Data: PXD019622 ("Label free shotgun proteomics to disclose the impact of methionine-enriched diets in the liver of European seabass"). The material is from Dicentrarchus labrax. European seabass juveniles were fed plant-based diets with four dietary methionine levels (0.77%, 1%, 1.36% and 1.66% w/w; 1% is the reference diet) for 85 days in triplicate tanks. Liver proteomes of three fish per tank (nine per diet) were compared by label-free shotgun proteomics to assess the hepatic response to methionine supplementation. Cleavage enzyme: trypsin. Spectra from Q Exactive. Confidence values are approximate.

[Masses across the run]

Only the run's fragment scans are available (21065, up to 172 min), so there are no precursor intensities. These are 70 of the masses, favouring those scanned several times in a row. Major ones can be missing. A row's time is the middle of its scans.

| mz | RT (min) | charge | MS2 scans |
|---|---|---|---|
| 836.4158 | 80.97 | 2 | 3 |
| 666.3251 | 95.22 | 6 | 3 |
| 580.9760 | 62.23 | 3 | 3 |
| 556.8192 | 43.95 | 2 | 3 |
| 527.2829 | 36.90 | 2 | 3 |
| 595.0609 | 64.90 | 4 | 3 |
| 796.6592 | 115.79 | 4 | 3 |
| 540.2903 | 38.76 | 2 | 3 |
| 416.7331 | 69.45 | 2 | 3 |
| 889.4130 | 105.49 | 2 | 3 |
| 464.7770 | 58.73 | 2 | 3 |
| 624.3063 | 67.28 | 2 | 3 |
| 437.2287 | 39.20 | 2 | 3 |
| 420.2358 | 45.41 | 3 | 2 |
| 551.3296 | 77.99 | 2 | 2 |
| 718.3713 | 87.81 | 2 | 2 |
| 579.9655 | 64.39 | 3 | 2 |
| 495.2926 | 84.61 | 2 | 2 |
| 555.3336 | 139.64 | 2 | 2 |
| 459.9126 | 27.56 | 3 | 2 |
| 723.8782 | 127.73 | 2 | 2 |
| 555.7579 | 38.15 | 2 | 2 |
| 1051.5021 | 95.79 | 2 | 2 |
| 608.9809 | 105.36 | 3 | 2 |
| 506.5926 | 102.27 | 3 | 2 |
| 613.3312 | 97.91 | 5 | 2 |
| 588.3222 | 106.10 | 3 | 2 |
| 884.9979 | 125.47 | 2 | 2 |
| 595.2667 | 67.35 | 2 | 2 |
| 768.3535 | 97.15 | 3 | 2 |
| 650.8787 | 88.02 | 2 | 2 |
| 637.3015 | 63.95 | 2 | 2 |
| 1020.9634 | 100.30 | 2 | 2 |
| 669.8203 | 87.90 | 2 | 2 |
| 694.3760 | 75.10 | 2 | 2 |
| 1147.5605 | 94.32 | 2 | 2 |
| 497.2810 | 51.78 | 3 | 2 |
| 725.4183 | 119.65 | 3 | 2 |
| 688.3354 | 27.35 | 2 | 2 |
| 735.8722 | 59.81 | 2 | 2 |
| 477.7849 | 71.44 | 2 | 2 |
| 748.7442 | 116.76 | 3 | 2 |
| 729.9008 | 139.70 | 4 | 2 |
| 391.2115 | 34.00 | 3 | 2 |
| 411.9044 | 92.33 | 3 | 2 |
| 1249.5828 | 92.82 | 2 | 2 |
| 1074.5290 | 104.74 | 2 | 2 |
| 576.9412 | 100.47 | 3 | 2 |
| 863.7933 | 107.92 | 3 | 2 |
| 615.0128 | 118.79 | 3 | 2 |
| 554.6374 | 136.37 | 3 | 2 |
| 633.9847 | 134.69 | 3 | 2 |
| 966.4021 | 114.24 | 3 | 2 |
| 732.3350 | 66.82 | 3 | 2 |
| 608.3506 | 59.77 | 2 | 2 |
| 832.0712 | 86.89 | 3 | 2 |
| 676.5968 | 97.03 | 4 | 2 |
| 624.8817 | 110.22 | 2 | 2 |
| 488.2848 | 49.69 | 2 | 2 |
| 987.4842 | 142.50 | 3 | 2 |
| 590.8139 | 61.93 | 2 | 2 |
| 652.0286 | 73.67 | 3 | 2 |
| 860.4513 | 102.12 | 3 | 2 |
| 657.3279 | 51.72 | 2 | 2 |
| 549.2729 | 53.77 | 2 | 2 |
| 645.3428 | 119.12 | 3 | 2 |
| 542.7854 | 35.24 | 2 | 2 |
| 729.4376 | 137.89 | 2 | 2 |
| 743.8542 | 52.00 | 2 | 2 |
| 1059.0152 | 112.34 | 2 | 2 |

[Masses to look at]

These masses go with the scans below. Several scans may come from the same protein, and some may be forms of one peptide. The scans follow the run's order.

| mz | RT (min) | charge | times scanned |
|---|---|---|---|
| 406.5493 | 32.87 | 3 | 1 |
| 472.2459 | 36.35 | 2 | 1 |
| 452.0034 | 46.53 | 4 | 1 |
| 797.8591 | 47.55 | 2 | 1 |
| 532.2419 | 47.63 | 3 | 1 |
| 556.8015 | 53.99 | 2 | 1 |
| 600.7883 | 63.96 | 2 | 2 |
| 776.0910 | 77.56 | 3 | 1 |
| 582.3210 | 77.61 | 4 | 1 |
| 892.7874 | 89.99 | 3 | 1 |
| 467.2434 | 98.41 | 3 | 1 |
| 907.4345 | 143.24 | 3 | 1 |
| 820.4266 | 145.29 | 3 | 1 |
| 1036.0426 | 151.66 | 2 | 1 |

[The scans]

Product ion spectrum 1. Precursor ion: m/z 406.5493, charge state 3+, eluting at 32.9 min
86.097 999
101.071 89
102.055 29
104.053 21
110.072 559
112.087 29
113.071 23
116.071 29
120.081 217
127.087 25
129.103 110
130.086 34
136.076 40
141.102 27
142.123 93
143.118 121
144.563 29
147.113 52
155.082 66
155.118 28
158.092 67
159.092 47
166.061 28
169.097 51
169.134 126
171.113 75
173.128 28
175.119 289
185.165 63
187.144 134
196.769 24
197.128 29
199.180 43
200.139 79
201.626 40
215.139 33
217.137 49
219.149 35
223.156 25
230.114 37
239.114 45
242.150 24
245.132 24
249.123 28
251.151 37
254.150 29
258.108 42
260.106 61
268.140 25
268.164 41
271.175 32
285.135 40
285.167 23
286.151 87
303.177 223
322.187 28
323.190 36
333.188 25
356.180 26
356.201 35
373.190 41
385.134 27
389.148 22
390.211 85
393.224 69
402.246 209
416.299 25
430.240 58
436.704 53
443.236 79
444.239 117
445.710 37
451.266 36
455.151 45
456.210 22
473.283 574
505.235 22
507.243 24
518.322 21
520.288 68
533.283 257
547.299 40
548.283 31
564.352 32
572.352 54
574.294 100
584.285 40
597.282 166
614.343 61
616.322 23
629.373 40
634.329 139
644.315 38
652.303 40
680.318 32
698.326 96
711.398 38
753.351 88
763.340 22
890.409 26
Candidate sequences:
* LMQESGVAVQR	0.99
Source protein: Succinate--CoA ligase [GDP-forming] subunit beta, mitochondrial (SUCLG2, A0A8P4GB30)
What each peak is:
175.119	y1
303.177	y2
402.246	y3
201.626	y3++
473.283	y4
572.352	y5
629.373	y6
245.132	b2
373.190	b3
158.092	y1-NH3
285.167	y2-H2O
286.151	y2-NH3
217.137	a2
389.148	int. MQE
86.097	immonium L/I
101.071	immonium Q
102.055	immonium E
104.053	immonium M
112.087	immonium R-NH3

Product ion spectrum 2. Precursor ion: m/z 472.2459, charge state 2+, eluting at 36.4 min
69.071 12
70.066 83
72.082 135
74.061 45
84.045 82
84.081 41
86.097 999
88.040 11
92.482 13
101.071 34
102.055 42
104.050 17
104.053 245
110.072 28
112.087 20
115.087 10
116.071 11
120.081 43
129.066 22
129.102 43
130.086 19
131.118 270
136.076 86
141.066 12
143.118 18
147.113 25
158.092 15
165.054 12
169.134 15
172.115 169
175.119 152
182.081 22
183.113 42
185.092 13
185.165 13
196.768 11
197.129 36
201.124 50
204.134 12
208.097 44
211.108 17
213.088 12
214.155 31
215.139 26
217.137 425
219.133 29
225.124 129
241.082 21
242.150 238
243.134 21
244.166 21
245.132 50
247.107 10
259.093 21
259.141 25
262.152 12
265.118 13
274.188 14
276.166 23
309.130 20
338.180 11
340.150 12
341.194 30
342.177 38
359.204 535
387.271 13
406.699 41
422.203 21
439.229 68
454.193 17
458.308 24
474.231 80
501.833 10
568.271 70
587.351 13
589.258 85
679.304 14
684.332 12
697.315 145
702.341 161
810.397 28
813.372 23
Candidate sequences:
* LQLDDPSR	0.99
Source protein: acetyl-CoA carboxylase (acaca, A0A8C4HG19)
What each peak is:
175.119	y1
262.152	y2
359.204	y3
474.231	y4
589.258	y5
702.341	y6
242.150	b2
158.092	y1-NH3
341.194	y3-H2O
342.177	y3-NH3
684.332	y6-H2O
813.372	y7-NH3
406.699	y7-H2O++
225.124	b2-NH3
214.155	a2
185.092	int. PS
213.088	int. DP
70.066	immonium P
84.045	immonium Q-NH3
86.097	immonium L/I
88.040	immonium D
101.071	immonium Q
112.087	immonium R-NH3

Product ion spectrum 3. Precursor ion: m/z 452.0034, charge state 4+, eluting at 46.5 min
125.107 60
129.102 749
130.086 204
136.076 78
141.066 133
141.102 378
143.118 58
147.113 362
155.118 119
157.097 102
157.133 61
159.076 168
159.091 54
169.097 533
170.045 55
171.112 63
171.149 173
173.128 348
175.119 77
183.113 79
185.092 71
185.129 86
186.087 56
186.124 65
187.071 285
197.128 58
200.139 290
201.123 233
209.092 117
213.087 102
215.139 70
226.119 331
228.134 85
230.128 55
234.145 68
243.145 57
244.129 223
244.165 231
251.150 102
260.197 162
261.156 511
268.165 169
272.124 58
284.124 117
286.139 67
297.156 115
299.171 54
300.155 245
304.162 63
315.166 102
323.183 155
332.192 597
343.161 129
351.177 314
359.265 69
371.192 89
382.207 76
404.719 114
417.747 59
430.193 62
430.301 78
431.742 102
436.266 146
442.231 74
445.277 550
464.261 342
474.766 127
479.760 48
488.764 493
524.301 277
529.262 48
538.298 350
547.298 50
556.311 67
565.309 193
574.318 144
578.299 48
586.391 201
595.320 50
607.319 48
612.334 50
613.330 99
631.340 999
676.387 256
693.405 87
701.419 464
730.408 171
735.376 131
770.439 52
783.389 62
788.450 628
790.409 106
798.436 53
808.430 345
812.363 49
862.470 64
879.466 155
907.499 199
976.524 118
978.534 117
Candidate sequences:
* GGVHLTKDPAVVGELANK	0.99
Source protein: Succinate--CoA ligase [GDP-forming] subunit beta, mitochondrial (SUCLG2, A0A8P4GB30)
What each peak is:
147.113	y1
261.156	y2
332.192	y3
445.277	y4
574.318	y5
631.340	y6
730.408	y7
351.177	b4
464.261	b5
565.309	b6
693.405	b7
808.430	b8
404.719	b8++
976.524	b10
488.764	b10++
538.298	b11++
129.102	y1-H2O
130.086	y1-NH3
243.145	y2-H2O
244.129	y2-NH3
315.166	y3-NH3
556.311	y5-H2O
613.330	y6-H2O
612.334	y12-NH3++
547.298	b6-H2O
479.760	b10-H2O++
186.124	a3
323.183	a4
436.266	a5
268.165	int. PAV
284.124	int. DPA
286.139	int. VGE
299.171	int. LAN
300.155	int. GEL
371.192	int. GELA
442.231	int. TKDP
Likely interfering peptide: LSDGVAVLK [z=2] - b2 201.123, y2 260.197, y3 359.265, y4 430.301, y6 586.391, y7 701.419, y8 788.450

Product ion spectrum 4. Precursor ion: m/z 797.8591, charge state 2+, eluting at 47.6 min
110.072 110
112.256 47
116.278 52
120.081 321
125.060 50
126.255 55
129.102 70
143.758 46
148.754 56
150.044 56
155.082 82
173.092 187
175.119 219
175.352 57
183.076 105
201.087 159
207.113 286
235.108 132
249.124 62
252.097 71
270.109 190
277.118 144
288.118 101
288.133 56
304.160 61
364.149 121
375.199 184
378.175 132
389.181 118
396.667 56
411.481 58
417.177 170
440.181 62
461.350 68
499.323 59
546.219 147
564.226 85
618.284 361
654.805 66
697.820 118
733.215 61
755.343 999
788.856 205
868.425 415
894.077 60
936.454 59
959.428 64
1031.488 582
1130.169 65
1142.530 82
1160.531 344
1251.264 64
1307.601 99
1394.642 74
Candidate sequences:
* EASFEYLHNEAER	0.99
Source protein: acetyl-CoA carboxylase (acaca, A0A8C4HG19)
What each peak is:
175.119	y1
304.160	y2
375.199	y3
618.284	y5
755.343	y6
378.175	y6++
868.425	y7
1031.488	y8
1160.531	y9
1307.601	y10
1394.642	y11
697.820	y11++
201.087	b2
288.118	b3
564.226	b5
1142.530	y9-H2O
183.076	b2-H2O
270.109	b3-H2O
417.177	b4-H2O
546.219	b5-H2O
959.428	b8-H2O
173.092	a2
788.856	parent-H2O++
207.113	int. SF-CO
235.108	int. SF
249.124	int. FE-CO
277.118	int. FE
364.149	int. SFE
440.181	int. FEY
110.072	immonium H
120.081	immonium F

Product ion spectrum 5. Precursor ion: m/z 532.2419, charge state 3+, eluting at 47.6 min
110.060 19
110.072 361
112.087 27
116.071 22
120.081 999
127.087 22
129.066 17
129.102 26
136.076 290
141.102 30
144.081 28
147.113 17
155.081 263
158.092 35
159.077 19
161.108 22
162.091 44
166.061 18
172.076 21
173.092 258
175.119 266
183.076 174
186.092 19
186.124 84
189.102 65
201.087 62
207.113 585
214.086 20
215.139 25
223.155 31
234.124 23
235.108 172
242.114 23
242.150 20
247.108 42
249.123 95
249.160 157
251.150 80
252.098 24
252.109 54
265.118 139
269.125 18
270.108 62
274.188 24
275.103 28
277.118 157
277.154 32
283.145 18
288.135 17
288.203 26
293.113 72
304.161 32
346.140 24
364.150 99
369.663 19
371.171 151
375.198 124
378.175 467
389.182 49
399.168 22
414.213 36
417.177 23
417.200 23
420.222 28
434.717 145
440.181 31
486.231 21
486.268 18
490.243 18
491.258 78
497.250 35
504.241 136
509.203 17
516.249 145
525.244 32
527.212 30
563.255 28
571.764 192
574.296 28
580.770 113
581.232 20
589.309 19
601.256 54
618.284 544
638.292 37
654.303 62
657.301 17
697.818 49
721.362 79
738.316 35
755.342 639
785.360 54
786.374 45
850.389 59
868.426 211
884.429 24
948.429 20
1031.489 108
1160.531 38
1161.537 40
Same neutral mass as scan 4, at another charge and at about the same time. The peaks in common include scan 4's y3, y5, y6, y6++, y7, y8, y9 and y11++.
Candidate sequences:
* EASFEYLHNEAER	0.99
Source protein: acetyl-CoA carboxylase (acaca, A0A8C4HG19)
What each peak is:
175.119	y1
304.161	y2
375.198	y3
504.241	y4
618.284	y5
755.342	y6
378.175	y6++
868.426	y7
434.717	y7++
1031.489	y8
516.249	y8++
1160.531	y9
580.770	y9++
654.303	y10++
697.818	y11++
201.087	b2
158.092	y1-NH3
486.231	y4-H2O
601.256	y5-NH3
738.316	y6-NH3
369.663	y6-NH3++
571.764	y9-H2O++
183.076	b2-H2O
270.108	b3-H2O
417.177	b4-H2O
173.092	a2
159.077	int. AS
207.113	int. SF-CO
223.155	int. LH-CO
235.108	int. SF
249.123	int. FE-CO
251.150	int. LH
252.109	int. HN
265.118	int. EY-CO
275.103	int. EY-H2O
277.118	int. FE
293.113	int. EY
346.140	int. SFE-H2O
364.150	int. SFE
414.213	int. YLH
440.181	int. FEY
527.212	int. SFEY
110.072	immonium H
112.087	immonium R-NH3
120.081	immonium F
136.076	immonium Y
1161.537	y9 13C
Likely interfering peptide: IYFM(+15.99)AGTSR [z=2] - b2 277.154, y4 420.222, y5 491.258, y6 638.292, y7 785.360, y8 948.429

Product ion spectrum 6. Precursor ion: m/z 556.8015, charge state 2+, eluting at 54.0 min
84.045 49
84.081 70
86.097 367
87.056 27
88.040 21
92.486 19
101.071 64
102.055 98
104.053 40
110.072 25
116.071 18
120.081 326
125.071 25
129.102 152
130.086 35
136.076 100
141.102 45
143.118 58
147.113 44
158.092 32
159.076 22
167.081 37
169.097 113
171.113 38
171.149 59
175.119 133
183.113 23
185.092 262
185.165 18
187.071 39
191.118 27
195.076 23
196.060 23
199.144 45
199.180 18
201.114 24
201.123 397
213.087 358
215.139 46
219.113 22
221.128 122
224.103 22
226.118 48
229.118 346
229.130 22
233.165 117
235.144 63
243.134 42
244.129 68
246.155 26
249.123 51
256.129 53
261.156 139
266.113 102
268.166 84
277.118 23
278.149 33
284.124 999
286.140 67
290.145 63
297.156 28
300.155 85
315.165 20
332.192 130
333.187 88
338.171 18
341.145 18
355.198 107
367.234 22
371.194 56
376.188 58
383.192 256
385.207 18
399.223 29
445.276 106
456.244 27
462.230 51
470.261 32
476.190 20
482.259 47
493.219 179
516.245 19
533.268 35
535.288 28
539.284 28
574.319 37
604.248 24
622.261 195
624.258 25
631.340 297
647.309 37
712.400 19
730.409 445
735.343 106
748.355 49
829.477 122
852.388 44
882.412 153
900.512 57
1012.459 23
Against scan 3, the neutral mass is about 692.40 Da lighter. Shared peaks include that scan's y1, y2, y3, y4, y5, y6 and y7. Moved by the same mass: scan 3's b10 to 284.124 (b3 here).
Candidate sequences:
* DPAVVGELANK	0.99
Source protein: Succinate--CoA ligase [GDP-forming] subunit beta, mitochondrial (SUCLG2, A0A8P4GB30)
What each peak is:
147.113	y1
261.156	y2
332.192	y3
445.276	y4
574.319	y5
631.340	y6
730.409	y7
829.477	y8
900.512	y9
213.087	b2
284.124	b3
383.192	b4
482.259	b5
539.284	b6
129.102	y1-H2O
130.086	y1-NH3
244.129	y2-NH3
315.165	y3-NH3
712.400	y7-H2O
195.076	b2-H2O
266.113	b3-H2O
88.040	a1
185.092	a2
256.129	a3
355.198	a4
141.102	int. PA-CO
143.118	int. AV-CO
159.076	int. GE-CO
169.097	int. PA
171.113	int. AV
171.149	int. VV-CO
187.071	int. GE
199.144	int. VV
215.139	int. EL-CO
243.134	int. EL
268.166	int. PAV
286.140	int. VGE
300.155	int. GEL
367.234	int. PAVV
371.194	int. GELA
385.207	int. VVGE
399.223	int. VGEL
84.045	immonium E-H2O
84.081	immonium K-NH3
86.097	immonium L/I
87.056	immonium N
102.055	immonium E
Likely interfering peptide: TFTTQETITNAESAR [z=3] - y1 175.119, y2 246.155, b2 249.123, y3 333.187, y4 462.230, y5 533.268, y6 647.309, y7 748.355

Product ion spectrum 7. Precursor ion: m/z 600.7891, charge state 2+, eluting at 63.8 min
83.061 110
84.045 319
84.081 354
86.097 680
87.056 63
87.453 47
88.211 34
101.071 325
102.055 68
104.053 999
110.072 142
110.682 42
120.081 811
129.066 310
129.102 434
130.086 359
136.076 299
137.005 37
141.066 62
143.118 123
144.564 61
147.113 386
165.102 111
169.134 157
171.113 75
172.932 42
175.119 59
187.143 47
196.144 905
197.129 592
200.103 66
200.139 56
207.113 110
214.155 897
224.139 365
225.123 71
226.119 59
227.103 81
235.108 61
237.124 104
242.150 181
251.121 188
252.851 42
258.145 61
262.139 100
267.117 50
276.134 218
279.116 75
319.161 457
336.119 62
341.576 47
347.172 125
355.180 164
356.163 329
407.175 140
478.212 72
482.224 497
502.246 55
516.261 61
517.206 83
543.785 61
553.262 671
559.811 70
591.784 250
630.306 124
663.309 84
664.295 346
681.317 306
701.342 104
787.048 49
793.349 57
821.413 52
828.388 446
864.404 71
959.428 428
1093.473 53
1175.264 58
Candidate sequences:
* QIMFQAYGDK	0.99
Source protein: acetyl-CoA carboxylase (acaca, A0A8C4HG19)
What each peak is:
147.113	y1
262.139	y2
319.161	y3
482.224	y4
553.262	y5
681.317	y6
828.388	y7
959.428	y8
242.150	b2
129.102	y1-H2O
130.086	y1-NH3
663.309	y6-H2O
664.295	y6-NH3
224.139	b2-H2O
225.123	b2-NH3
355.180	b3-H2O
356.163	b3-NH3
502.246	b4-H2O
630.306	b5-H2O
701.342	b6-H2O
864.404	b7-H2O
101.071	a1
214.155	a2
591.784	parent-H2O++
200.103	int. QA
207.113	int. AY-CO
235.108	int. AY
251.121	int. MF-CO
276.134	int. FQ
279.116	int. MF
336.119	int. YGD
347.172	int. FQA
407.175	int. MFQ
478.212	int. MFQA
84.045	immonium Q-NH3
84.081	immonium K-NH3
86.097	immonium L/I
104.053	immonium M
120.081	immonium F
136.076	immonium Y

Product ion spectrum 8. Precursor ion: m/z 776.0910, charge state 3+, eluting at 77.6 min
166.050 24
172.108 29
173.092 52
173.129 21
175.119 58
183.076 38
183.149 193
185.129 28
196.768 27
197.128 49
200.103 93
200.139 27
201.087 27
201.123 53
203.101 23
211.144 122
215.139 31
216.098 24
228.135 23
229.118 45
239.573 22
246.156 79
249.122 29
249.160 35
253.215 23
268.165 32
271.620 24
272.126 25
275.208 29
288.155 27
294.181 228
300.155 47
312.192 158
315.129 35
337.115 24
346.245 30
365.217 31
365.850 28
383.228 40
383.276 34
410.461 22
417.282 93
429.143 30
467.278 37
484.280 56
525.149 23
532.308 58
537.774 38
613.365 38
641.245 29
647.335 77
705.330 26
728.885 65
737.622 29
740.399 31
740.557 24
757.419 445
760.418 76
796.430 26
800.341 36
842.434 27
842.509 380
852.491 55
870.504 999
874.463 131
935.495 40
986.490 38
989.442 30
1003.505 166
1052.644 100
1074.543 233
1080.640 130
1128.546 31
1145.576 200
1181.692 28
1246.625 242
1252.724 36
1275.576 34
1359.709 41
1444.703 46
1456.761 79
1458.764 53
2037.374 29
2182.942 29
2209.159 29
Candidate sequences:
* RILTESGLPITAAENLDDAAKK	0.99
Source protein: Succinate--CoA ligase [GDP-forming] subunit beta, mitochondrial (SUCLG2, A0A8P4GB30)
What each peak is:
275.208	y2
346.245	y3
417.282	y4
532.308	y5
647.335	y6
760.418	y7
874.463	y8
1003.505	y9
1074.543	y10
537.774	y10++
1145.576	y11
1246.625	y12
1359.709	y13
1456.761	y14
728.885	y14++
383.276	b3
613.365	b5
757.419	b7
870.504	b8
484.280	b9++
1080.640	b10
1181.692	b11
1252.724	b12
1128.546	y11-NH3
740.399	b7-NH3
852.491	b8-H2O
842.509	a8
1052.644	a10
173.092	int. TA
183.076	int. AE-H2O
183.149	int. LP-CO
197.128	int. LT-H2O
200.139	int. AK
201.087	int. AE
201.123	int. LD-CO
211.144	int. LP
215.139	int. LT
228.135	int. NL
229.118	int. LD
268.165	int. GLP
272.126	int. AAE
294.181	int. PIT-H2O
312.192	int. PIT
315.129	int. AEN
383.228	int. PITA

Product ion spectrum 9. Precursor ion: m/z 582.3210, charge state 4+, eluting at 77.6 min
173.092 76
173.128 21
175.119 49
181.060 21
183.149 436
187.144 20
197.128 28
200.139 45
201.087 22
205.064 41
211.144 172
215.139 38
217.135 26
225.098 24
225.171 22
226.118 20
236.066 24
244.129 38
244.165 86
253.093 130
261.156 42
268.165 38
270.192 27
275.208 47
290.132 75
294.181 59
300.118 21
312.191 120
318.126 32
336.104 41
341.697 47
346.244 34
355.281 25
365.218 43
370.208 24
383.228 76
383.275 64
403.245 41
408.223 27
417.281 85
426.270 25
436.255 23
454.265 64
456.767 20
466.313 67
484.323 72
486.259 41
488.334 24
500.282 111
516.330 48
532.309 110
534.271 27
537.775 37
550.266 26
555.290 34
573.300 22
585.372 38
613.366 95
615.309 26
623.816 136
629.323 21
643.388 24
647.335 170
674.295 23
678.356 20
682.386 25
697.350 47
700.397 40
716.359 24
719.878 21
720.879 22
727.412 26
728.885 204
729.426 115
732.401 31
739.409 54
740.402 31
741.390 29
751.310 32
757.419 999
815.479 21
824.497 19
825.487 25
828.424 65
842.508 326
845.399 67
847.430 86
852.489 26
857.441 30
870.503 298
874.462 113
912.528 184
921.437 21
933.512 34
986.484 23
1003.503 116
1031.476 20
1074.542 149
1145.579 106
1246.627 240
Same neutral mass as scan 8, at another charge and at about the same time. The peaks in common include scan 8's y6, y8, y9, y10, y10++, y11, y12 and y14++.
Candidate sequences:
* RILTESGLPITAAENLDDAAKK	0.99
Source protein: Succinate--CoA ligase [GDP-forming] subunit beta, mitochondrial (SUCLG2, A0A8P4GB30)
What each peak is:
275.208	y2
346.244	y3
417.281	y4
532.309	y5
647.335	y6
874.462	y8
1003.503	y9
1074.542	y10
537.775	y10++
1145.579	y11
1246.627	y12
623.816	y12++
728.885	y14++
486.259	y14+++
270.192	b2
383.275	b3
484.323	b4
613.366	b5
700.397	b6
757.419	b7
870.503	b8
629.323	y6-H2O
986.484	y9-NH3
615.309	y12-NH3++
719.878	y14-H2O++
466.313	b4-H2O
682.386	b6-H2O
341.697	b6-H2O++
739.409	b7-H2O
370.208	b7-H2O++
852.489	b8-H2O
355.281	a3
585.372	a5
729.426	a7
842.508	a8
173.092	int. TA
183.149	int. LP-CO
187.144	int. LT-CO
197.128	int. LT-H2O
200.139	int. AK
201.087	int. AE
211.144	int. LP
215.139	int. LT
226.118	int. TAA-H2O
244.129	int. TAA
268.165	int. GLP
294.181	int. PIT-H2O
312.191	int. PIT
383.228	int. PITA
454.265	int. PITAA
Likely interfering peptide: MWETDPLDR [z=2] - y1 175.119, b2 318.126, y4 500.282, y6 716.359, y7 845.399, y8 1031.476

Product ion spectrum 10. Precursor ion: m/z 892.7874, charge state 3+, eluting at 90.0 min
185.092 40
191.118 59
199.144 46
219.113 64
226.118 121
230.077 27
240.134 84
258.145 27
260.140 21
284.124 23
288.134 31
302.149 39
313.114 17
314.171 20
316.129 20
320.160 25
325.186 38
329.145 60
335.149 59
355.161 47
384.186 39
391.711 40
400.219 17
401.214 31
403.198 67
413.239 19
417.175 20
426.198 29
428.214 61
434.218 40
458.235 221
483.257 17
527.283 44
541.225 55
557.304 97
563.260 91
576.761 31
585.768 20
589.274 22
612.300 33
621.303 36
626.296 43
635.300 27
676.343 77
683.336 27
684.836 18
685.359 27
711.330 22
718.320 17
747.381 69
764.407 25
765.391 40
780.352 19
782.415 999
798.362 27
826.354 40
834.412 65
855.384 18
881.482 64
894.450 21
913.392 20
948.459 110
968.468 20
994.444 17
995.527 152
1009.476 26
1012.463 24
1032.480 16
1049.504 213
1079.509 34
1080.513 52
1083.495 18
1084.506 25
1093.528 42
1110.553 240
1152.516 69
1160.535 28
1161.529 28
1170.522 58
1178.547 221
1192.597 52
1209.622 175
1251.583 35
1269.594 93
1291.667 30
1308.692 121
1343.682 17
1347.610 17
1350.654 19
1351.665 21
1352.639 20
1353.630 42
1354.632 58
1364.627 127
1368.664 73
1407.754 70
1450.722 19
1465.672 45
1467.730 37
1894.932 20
Candidate sequences:
* EKPQEADGIDSVVVVDNVPQVGPER	0.99
Source protein: Eukaryotic translation initiation factor 3 subunit B (EIF3B, A0A8C4FBR0)
What each peak is:
401.214	y3
458.235	y4
557.304	y5
685.359	y6
782.415	y7
391.711	y7++
881.482	y8
995.527	y9
1110.553	y10
1209.622	y11
1308.692	y12
1407.754	y13
258.145	b2
483.257	b4
612.300	b5
683.336	b6
798.362	b7
855.384	b8
968.468	b9
1083.495	b10
1170.522	b11
585.768	b11++
1269.594	b12
635.300	b12++
1368.664	b13
684.836	b13++
1467.730	b14
1894.932	b18
384.186	y3-NH3
764.407	y7-H2O
765.391	y7-NH3
1093.528	y10-NH3
1192.597	y11-NH3
1291.667	y12-NH3
240.134	b2-H2O
780.352	b7-H2O
1152.516	b11-H2O
576.761	b11-H2O++
1251.583	b12-H2O
626.296	b12-H2O++
1350.654	b13-H2O
199.144	int. VV
226.118	int. PQ
230.077	int. DN
284.124	int. GPE
314.171	int. VVD
325.186	int. VPQ
329.145	int. QEA
355.161	int. PQE
413.239	int. VVVD
426.198	int. PQEA
428.214	int. VVDN
541.225	int. PQEAD
1084.506	b10 13C
1351.665	b13-H2O 13C

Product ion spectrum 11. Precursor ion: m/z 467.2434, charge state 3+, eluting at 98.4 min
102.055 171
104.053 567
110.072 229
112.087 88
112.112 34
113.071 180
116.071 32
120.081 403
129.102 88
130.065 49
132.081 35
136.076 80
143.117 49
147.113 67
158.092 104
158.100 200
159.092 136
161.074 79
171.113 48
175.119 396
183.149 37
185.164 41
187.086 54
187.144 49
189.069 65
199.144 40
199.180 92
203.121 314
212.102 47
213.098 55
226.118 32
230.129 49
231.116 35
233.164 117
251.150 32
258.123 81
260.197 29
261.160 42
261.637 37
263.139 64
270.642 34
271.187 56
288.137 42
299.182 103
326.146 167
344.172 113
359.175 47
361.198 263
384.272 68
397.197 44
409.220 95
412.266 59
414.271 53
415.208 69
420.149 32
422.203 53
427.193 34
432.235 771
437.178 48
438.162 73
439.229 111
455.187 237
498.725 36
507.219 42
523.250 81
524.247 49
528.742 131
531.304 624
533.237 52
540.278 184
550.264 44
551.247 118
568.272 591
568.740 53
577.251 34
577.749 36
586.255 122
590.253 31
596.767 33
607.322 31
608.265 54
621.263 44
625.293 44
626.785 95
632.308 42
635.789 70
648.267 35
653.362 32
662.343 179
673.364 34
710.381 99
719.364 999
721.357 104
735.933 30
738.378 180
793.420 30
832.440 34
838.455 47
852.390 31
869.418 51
Candidate sequences:
* LPGGNEIGMVAWR	0.99
Source protein: acetyl-CoA carboxylase (acaca, A0A8C4HG19)
What each peak is:
175.119	y1
361.198	y2
432.235	y3
531.304	y4
662.343	y5
719.364	y6
397.197	y11+++
439.229	b5
568.272	b6
738.378	b8
869.418	b9
158.092	y1-NH3
344.172	y2-NH3
415.208	y3-NH3
422.203	b5-NH3
550.264	b6-H2O
551.247	b6-NH3
721.357	b8-NH3
852.390	b9-NH3
183.149	a2
540.278	a6
710.381	a8
143.117	int. IG-CO
161.074	int. GM-CO
171.113	int. IG
189.069	int. GM
203.121	int. MV-CO
212.102	int. PGG
230.129	int. AW-CO
231.116	int. MV
258.123	int. AW
288.137	int. GMV
326.146	int. PGGN
359.175	int. GMVA
455.187	int. PGGNE
102.055	immonium E
104.053	immonium M
112.087	immonium R-NH3
159.092	immonium W

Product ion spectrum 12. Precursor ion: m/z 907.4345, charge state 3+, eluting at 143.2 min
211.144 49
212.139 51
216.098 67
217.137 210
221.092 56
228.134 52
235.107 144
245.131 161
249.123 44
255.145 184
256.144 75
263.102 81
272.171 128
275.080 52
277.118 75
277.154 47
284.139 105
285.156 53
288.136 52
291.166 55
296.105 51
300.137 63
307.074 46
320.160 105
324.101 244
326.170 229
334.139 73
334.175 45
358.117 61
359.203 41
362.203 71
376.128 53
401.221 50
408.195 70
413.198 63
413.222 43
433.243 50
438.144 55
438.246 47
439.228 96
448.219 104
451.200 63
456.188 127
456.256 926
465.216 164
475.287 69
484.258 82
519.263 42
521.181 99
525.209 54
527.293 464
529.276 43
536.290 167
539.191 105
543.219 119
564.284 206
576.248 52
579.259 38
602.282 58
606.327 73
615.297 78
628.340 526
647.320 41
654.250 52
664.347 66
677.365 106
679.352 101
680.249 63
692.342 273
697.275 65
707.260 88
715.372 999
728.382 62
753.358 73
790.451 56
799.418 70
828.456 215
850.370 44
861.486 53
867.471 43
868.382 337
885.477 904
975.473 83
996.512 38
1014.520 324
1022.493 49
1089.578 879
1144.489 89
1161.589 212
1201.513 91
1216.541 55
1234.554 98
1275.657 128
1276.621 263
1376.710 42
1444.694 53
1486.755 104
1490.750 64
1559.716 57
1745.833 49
Candidate sequences:
* MLYGVQPWGDSPIDFEGLSTAPSPR	0.90
Source protein: acetyl-CoA carboxylase (acaca, A0A8C4HG19)
What each peak is:
272.171	y2
359.203	y3
456.256	y4
527.293	y5
628.340	y6
715.372	y7
828.456	y8
885.477	y9
1014.520	y10
1161.589	y11
1276.621	y12
1486.755	y14
1745.833	y17
245.131	b2
408.195	b3
465.216	b4
564.284	b5
692.342	b6
975.473	b8
1234.554	b11
1444.694	b13
1559.716	b14
255.145	y2-NH3
438.246	y4-H2O
439.228	y4-NH3
867.471	y9-H2O
996.512	y10-H2O
1216.541	b11-H2O
217.137	a2
536.290	a5
664.347	a6
211.144	int. PI
221.092	int. YG
228.134	int. VQ
235.107	int. DF-CO
249.123	int. FE-CO
256.144	int. PW-CO
263.102	int. DF
277.118	int. FE
277.154	int. LY
284.139	int. PW
285.156	int. GVQ
320.160	int. YGV
326.170	int. PID
334.139	int. FEG
334.175	int. LYG
433.243	int. LYGV
448.219	int. YGVQ
456.188	int. PWGD
543.219	int. PWGDS
602.282	int. PIDFE
Likely interfering peptide: YC(+57.02)NTWPMAIAMLASGK [z=2] - y3 291.166, b2 324.101, y4 362.203, b3 438.144, y5 475.287, b4 539.191, y6 606.327, y7 677.365, y8 790.451, y9 861.486, y11 1089.578, y12 1275.657, y13 1376.710, y14 1490.750

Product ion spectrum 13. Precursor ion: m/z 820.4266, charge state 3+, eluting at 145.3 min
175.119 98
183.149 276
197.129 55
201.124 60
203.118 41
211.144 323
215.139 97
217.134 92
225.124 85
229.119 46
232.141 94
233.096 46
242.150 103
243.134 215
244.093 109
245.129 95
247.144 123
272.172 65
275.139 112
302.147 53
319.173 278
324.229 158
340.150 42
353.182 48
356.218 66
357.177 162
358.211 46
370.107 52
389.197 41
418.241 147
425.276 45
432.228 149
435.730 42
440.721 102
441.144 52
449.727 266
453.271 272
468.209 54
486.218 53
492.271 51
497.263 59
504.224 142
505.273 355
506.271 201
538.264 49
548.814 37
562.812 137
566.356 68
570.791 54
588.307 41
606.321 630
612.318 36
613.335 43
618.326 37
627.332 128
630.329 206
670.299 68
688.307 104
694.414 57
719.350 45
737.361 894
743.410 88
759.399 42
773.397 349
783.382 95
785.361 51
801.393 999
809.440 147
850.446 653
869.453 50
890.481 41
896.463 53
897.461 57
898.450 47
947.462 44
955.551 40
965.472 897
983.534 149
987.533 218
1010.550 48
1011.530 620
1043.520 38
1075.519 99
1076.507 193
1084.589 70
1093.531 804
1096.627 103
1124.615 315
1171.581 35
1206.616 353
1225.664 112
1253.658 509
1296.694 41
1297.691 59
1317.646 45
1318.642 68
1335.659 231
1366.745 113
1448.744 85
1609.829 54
Candidate sequences:
* TMRDPSLPLLELQDIMTSVSGR	0.99
Source protein: acetyl-CoA carboxylase (acaca, A0A8C4HG19)
What each peak is:
175.119	y1
232.141	y2
319.173	y3
418.241	y4
505.273	y5
606.321	y6
737.361	y7
850.446	y8
965.472	y9
1093.531	y10
1206.616	y11
1335.659	y12
1448.744	y13
233.096	b2
389.197	b3
504.224	b4
688.307	b6
801.393	b7
898.450	b8
449.727	b8++
1011.530	b9
506.271	b9++
1124.615	b10
562.812	b10++
1253.658	b11
627.332	b11++
1366.745	b12
1609.829	b14
302.147	y3-NH3
588.307	y6-H2O
719.350	y7-H2O
947.462	y9-H2O
1075.519	y10-H2O
1076.507	y10-NH3
538.264	y10-H2O++
1317.646	y12-H2O
1318.642	y12-NH3
486.218	b4-H2O
670.299	b6-H2O
783.382	b7-H2O
440.721	b8-H2O++
497.263	b9-H2O++
618.326	b11-H2O++
773.397	a7
983.534	a9
1096.627	a10
1225.664	a11
183.149	int. LP-CO
201.124	int. SL
211.144	int. LP
215.139	int. LE-CO
225.124	int. LE-H2O
229.119	int. DI
242.150	int. LQ
243.134	int. LE
244.093	int. QD
324.229	int. LPL
356.218	int. LLE
357.177	int. LQD
453.271	int. PLLE
566.356	int. PLLEL
694.414	int. PLLELQ

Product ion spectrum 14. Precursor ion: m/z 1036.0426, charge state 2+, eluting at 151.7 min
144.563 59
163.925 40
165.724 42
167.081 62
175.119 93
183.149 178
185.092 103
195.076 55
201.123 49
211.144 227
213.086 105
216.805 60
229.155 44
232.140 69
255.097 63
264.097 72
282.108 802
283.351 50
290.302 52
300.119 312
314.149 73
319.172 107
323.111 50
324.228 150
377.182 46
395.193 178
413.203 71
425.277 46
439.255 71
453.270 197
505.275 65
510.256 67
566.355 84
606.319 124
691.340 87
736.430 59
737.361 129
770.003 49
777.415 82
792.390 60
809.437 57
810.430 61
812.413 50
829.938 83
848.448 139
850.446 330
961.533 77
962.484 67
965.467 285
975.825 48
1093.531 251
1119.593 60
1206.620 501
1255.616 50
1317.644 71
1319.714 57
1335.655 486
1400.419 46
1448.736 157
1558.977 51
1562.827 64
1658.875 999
Against scan 13, this peptide measures about 388.19 Da lighter. Shared peaks include that scan's y6, y7, y8, y9, y10, y11, y12 and y13. Moved by the same mass: scan 13's b6 to 300.119 (b3 here), b7 to 413.203 (b4 here), b8 to 510.256 (b5 here), b10 to 736.430 (b7 here).
Candidate sequences:
* DPSLPLLELQDIMTSVSGR	0.99
Source protein: acetyl-CoA carboxylase (acaca, A0A8C4HG19)
What each peak is:
175.119	y1
232.140	y2
319.172	y3
505.275	y5
606.319	y6
737.361	y7
850.446	y8
965.467	y9
1093.531	y10
1206.620	y11
1335.655	y12
1448.736	y13
1658.875	y15
829.938	y15++
213.086	b2
300.119	b3
413.203	b4
510.256	b5
736.430	b7
1317.644	y12-H2O
195.076	b2-H2O
282.108	b3-H2O
395.193	b4-H2O
185.092	a2
183.149	int. LP-CO
211.144	int. LP
324.228	int. LPL
453.270	int. PLLE
566.355	int. PLLEL
Likely interfering peptide: LSDDDKTGNIFYSPFSISSALAMVMLGAR [z=3] - b2 201.123, y7 777.415, y8 848.448, y9 961.533, y11 1119.593, y13 1319.714

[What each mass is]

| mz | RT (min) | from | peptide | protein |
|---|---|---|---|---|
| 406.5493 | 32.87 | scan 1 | LMQESGVAVQR | SUCLG2 |
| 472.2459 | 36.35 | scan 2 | LQLDDPSR | acaca |
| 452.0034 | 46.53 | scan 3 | GGVHLTKDPAVVGELANK | SUCLG2 |
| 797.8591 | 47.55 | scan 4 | EASFEYLHNEAER | acaca |
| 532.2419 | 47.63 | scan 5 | EASFEYLHNEAER | acaca |
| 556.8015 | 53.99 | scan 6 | DPAVVGELANK | SUCLG2 |
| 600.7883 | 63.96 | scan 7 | QIMFQAYGDK | acaca |
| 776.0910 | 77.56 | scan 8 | RILTESGLPITAAENLDDAAKK | SUCLG2 |
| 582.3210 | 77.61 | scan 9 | RILTESGLPITAAENLDDAAKK | SUCLG2 |
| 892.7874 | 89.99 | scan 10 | EKPQEADGIDSVVVVDNVPQVGPER | EIF3B |
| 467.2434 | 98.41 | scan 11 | LPGGNEIGMVAWR | acaca |
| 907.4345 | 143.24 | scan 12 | MLYGVQPWGDSPIDFEGLSTAPSPR | acaca |
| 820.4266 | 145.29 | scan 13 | TMRDPSLPLLELQDIMTSVSGR | acaca |
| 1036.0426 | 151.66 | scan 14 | DPSLPLLELQDIMTSVSGR | acaca |

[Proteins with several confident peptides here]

- Scans 1, 3, 6, 8 and 9: 4 peptides of Succinate--CoA ligase [GDP-forming] subunit beta, mitochondrial (SUCLG2, A0A8P4GB30). These scans cover residues 48-58, 111-128 and 412-433 of its 440 residues.
- Scans 2, 4, 5, 7, 11, 12, 13 and 14: 7 peptides of acetyl-CoA carboxylase (acaca, A0A8C4HG19). These scans cover residues 516-540, 856-863, 926-947, 1511-1523, 1637-1646 and 1733-1745 of its 2429 residues.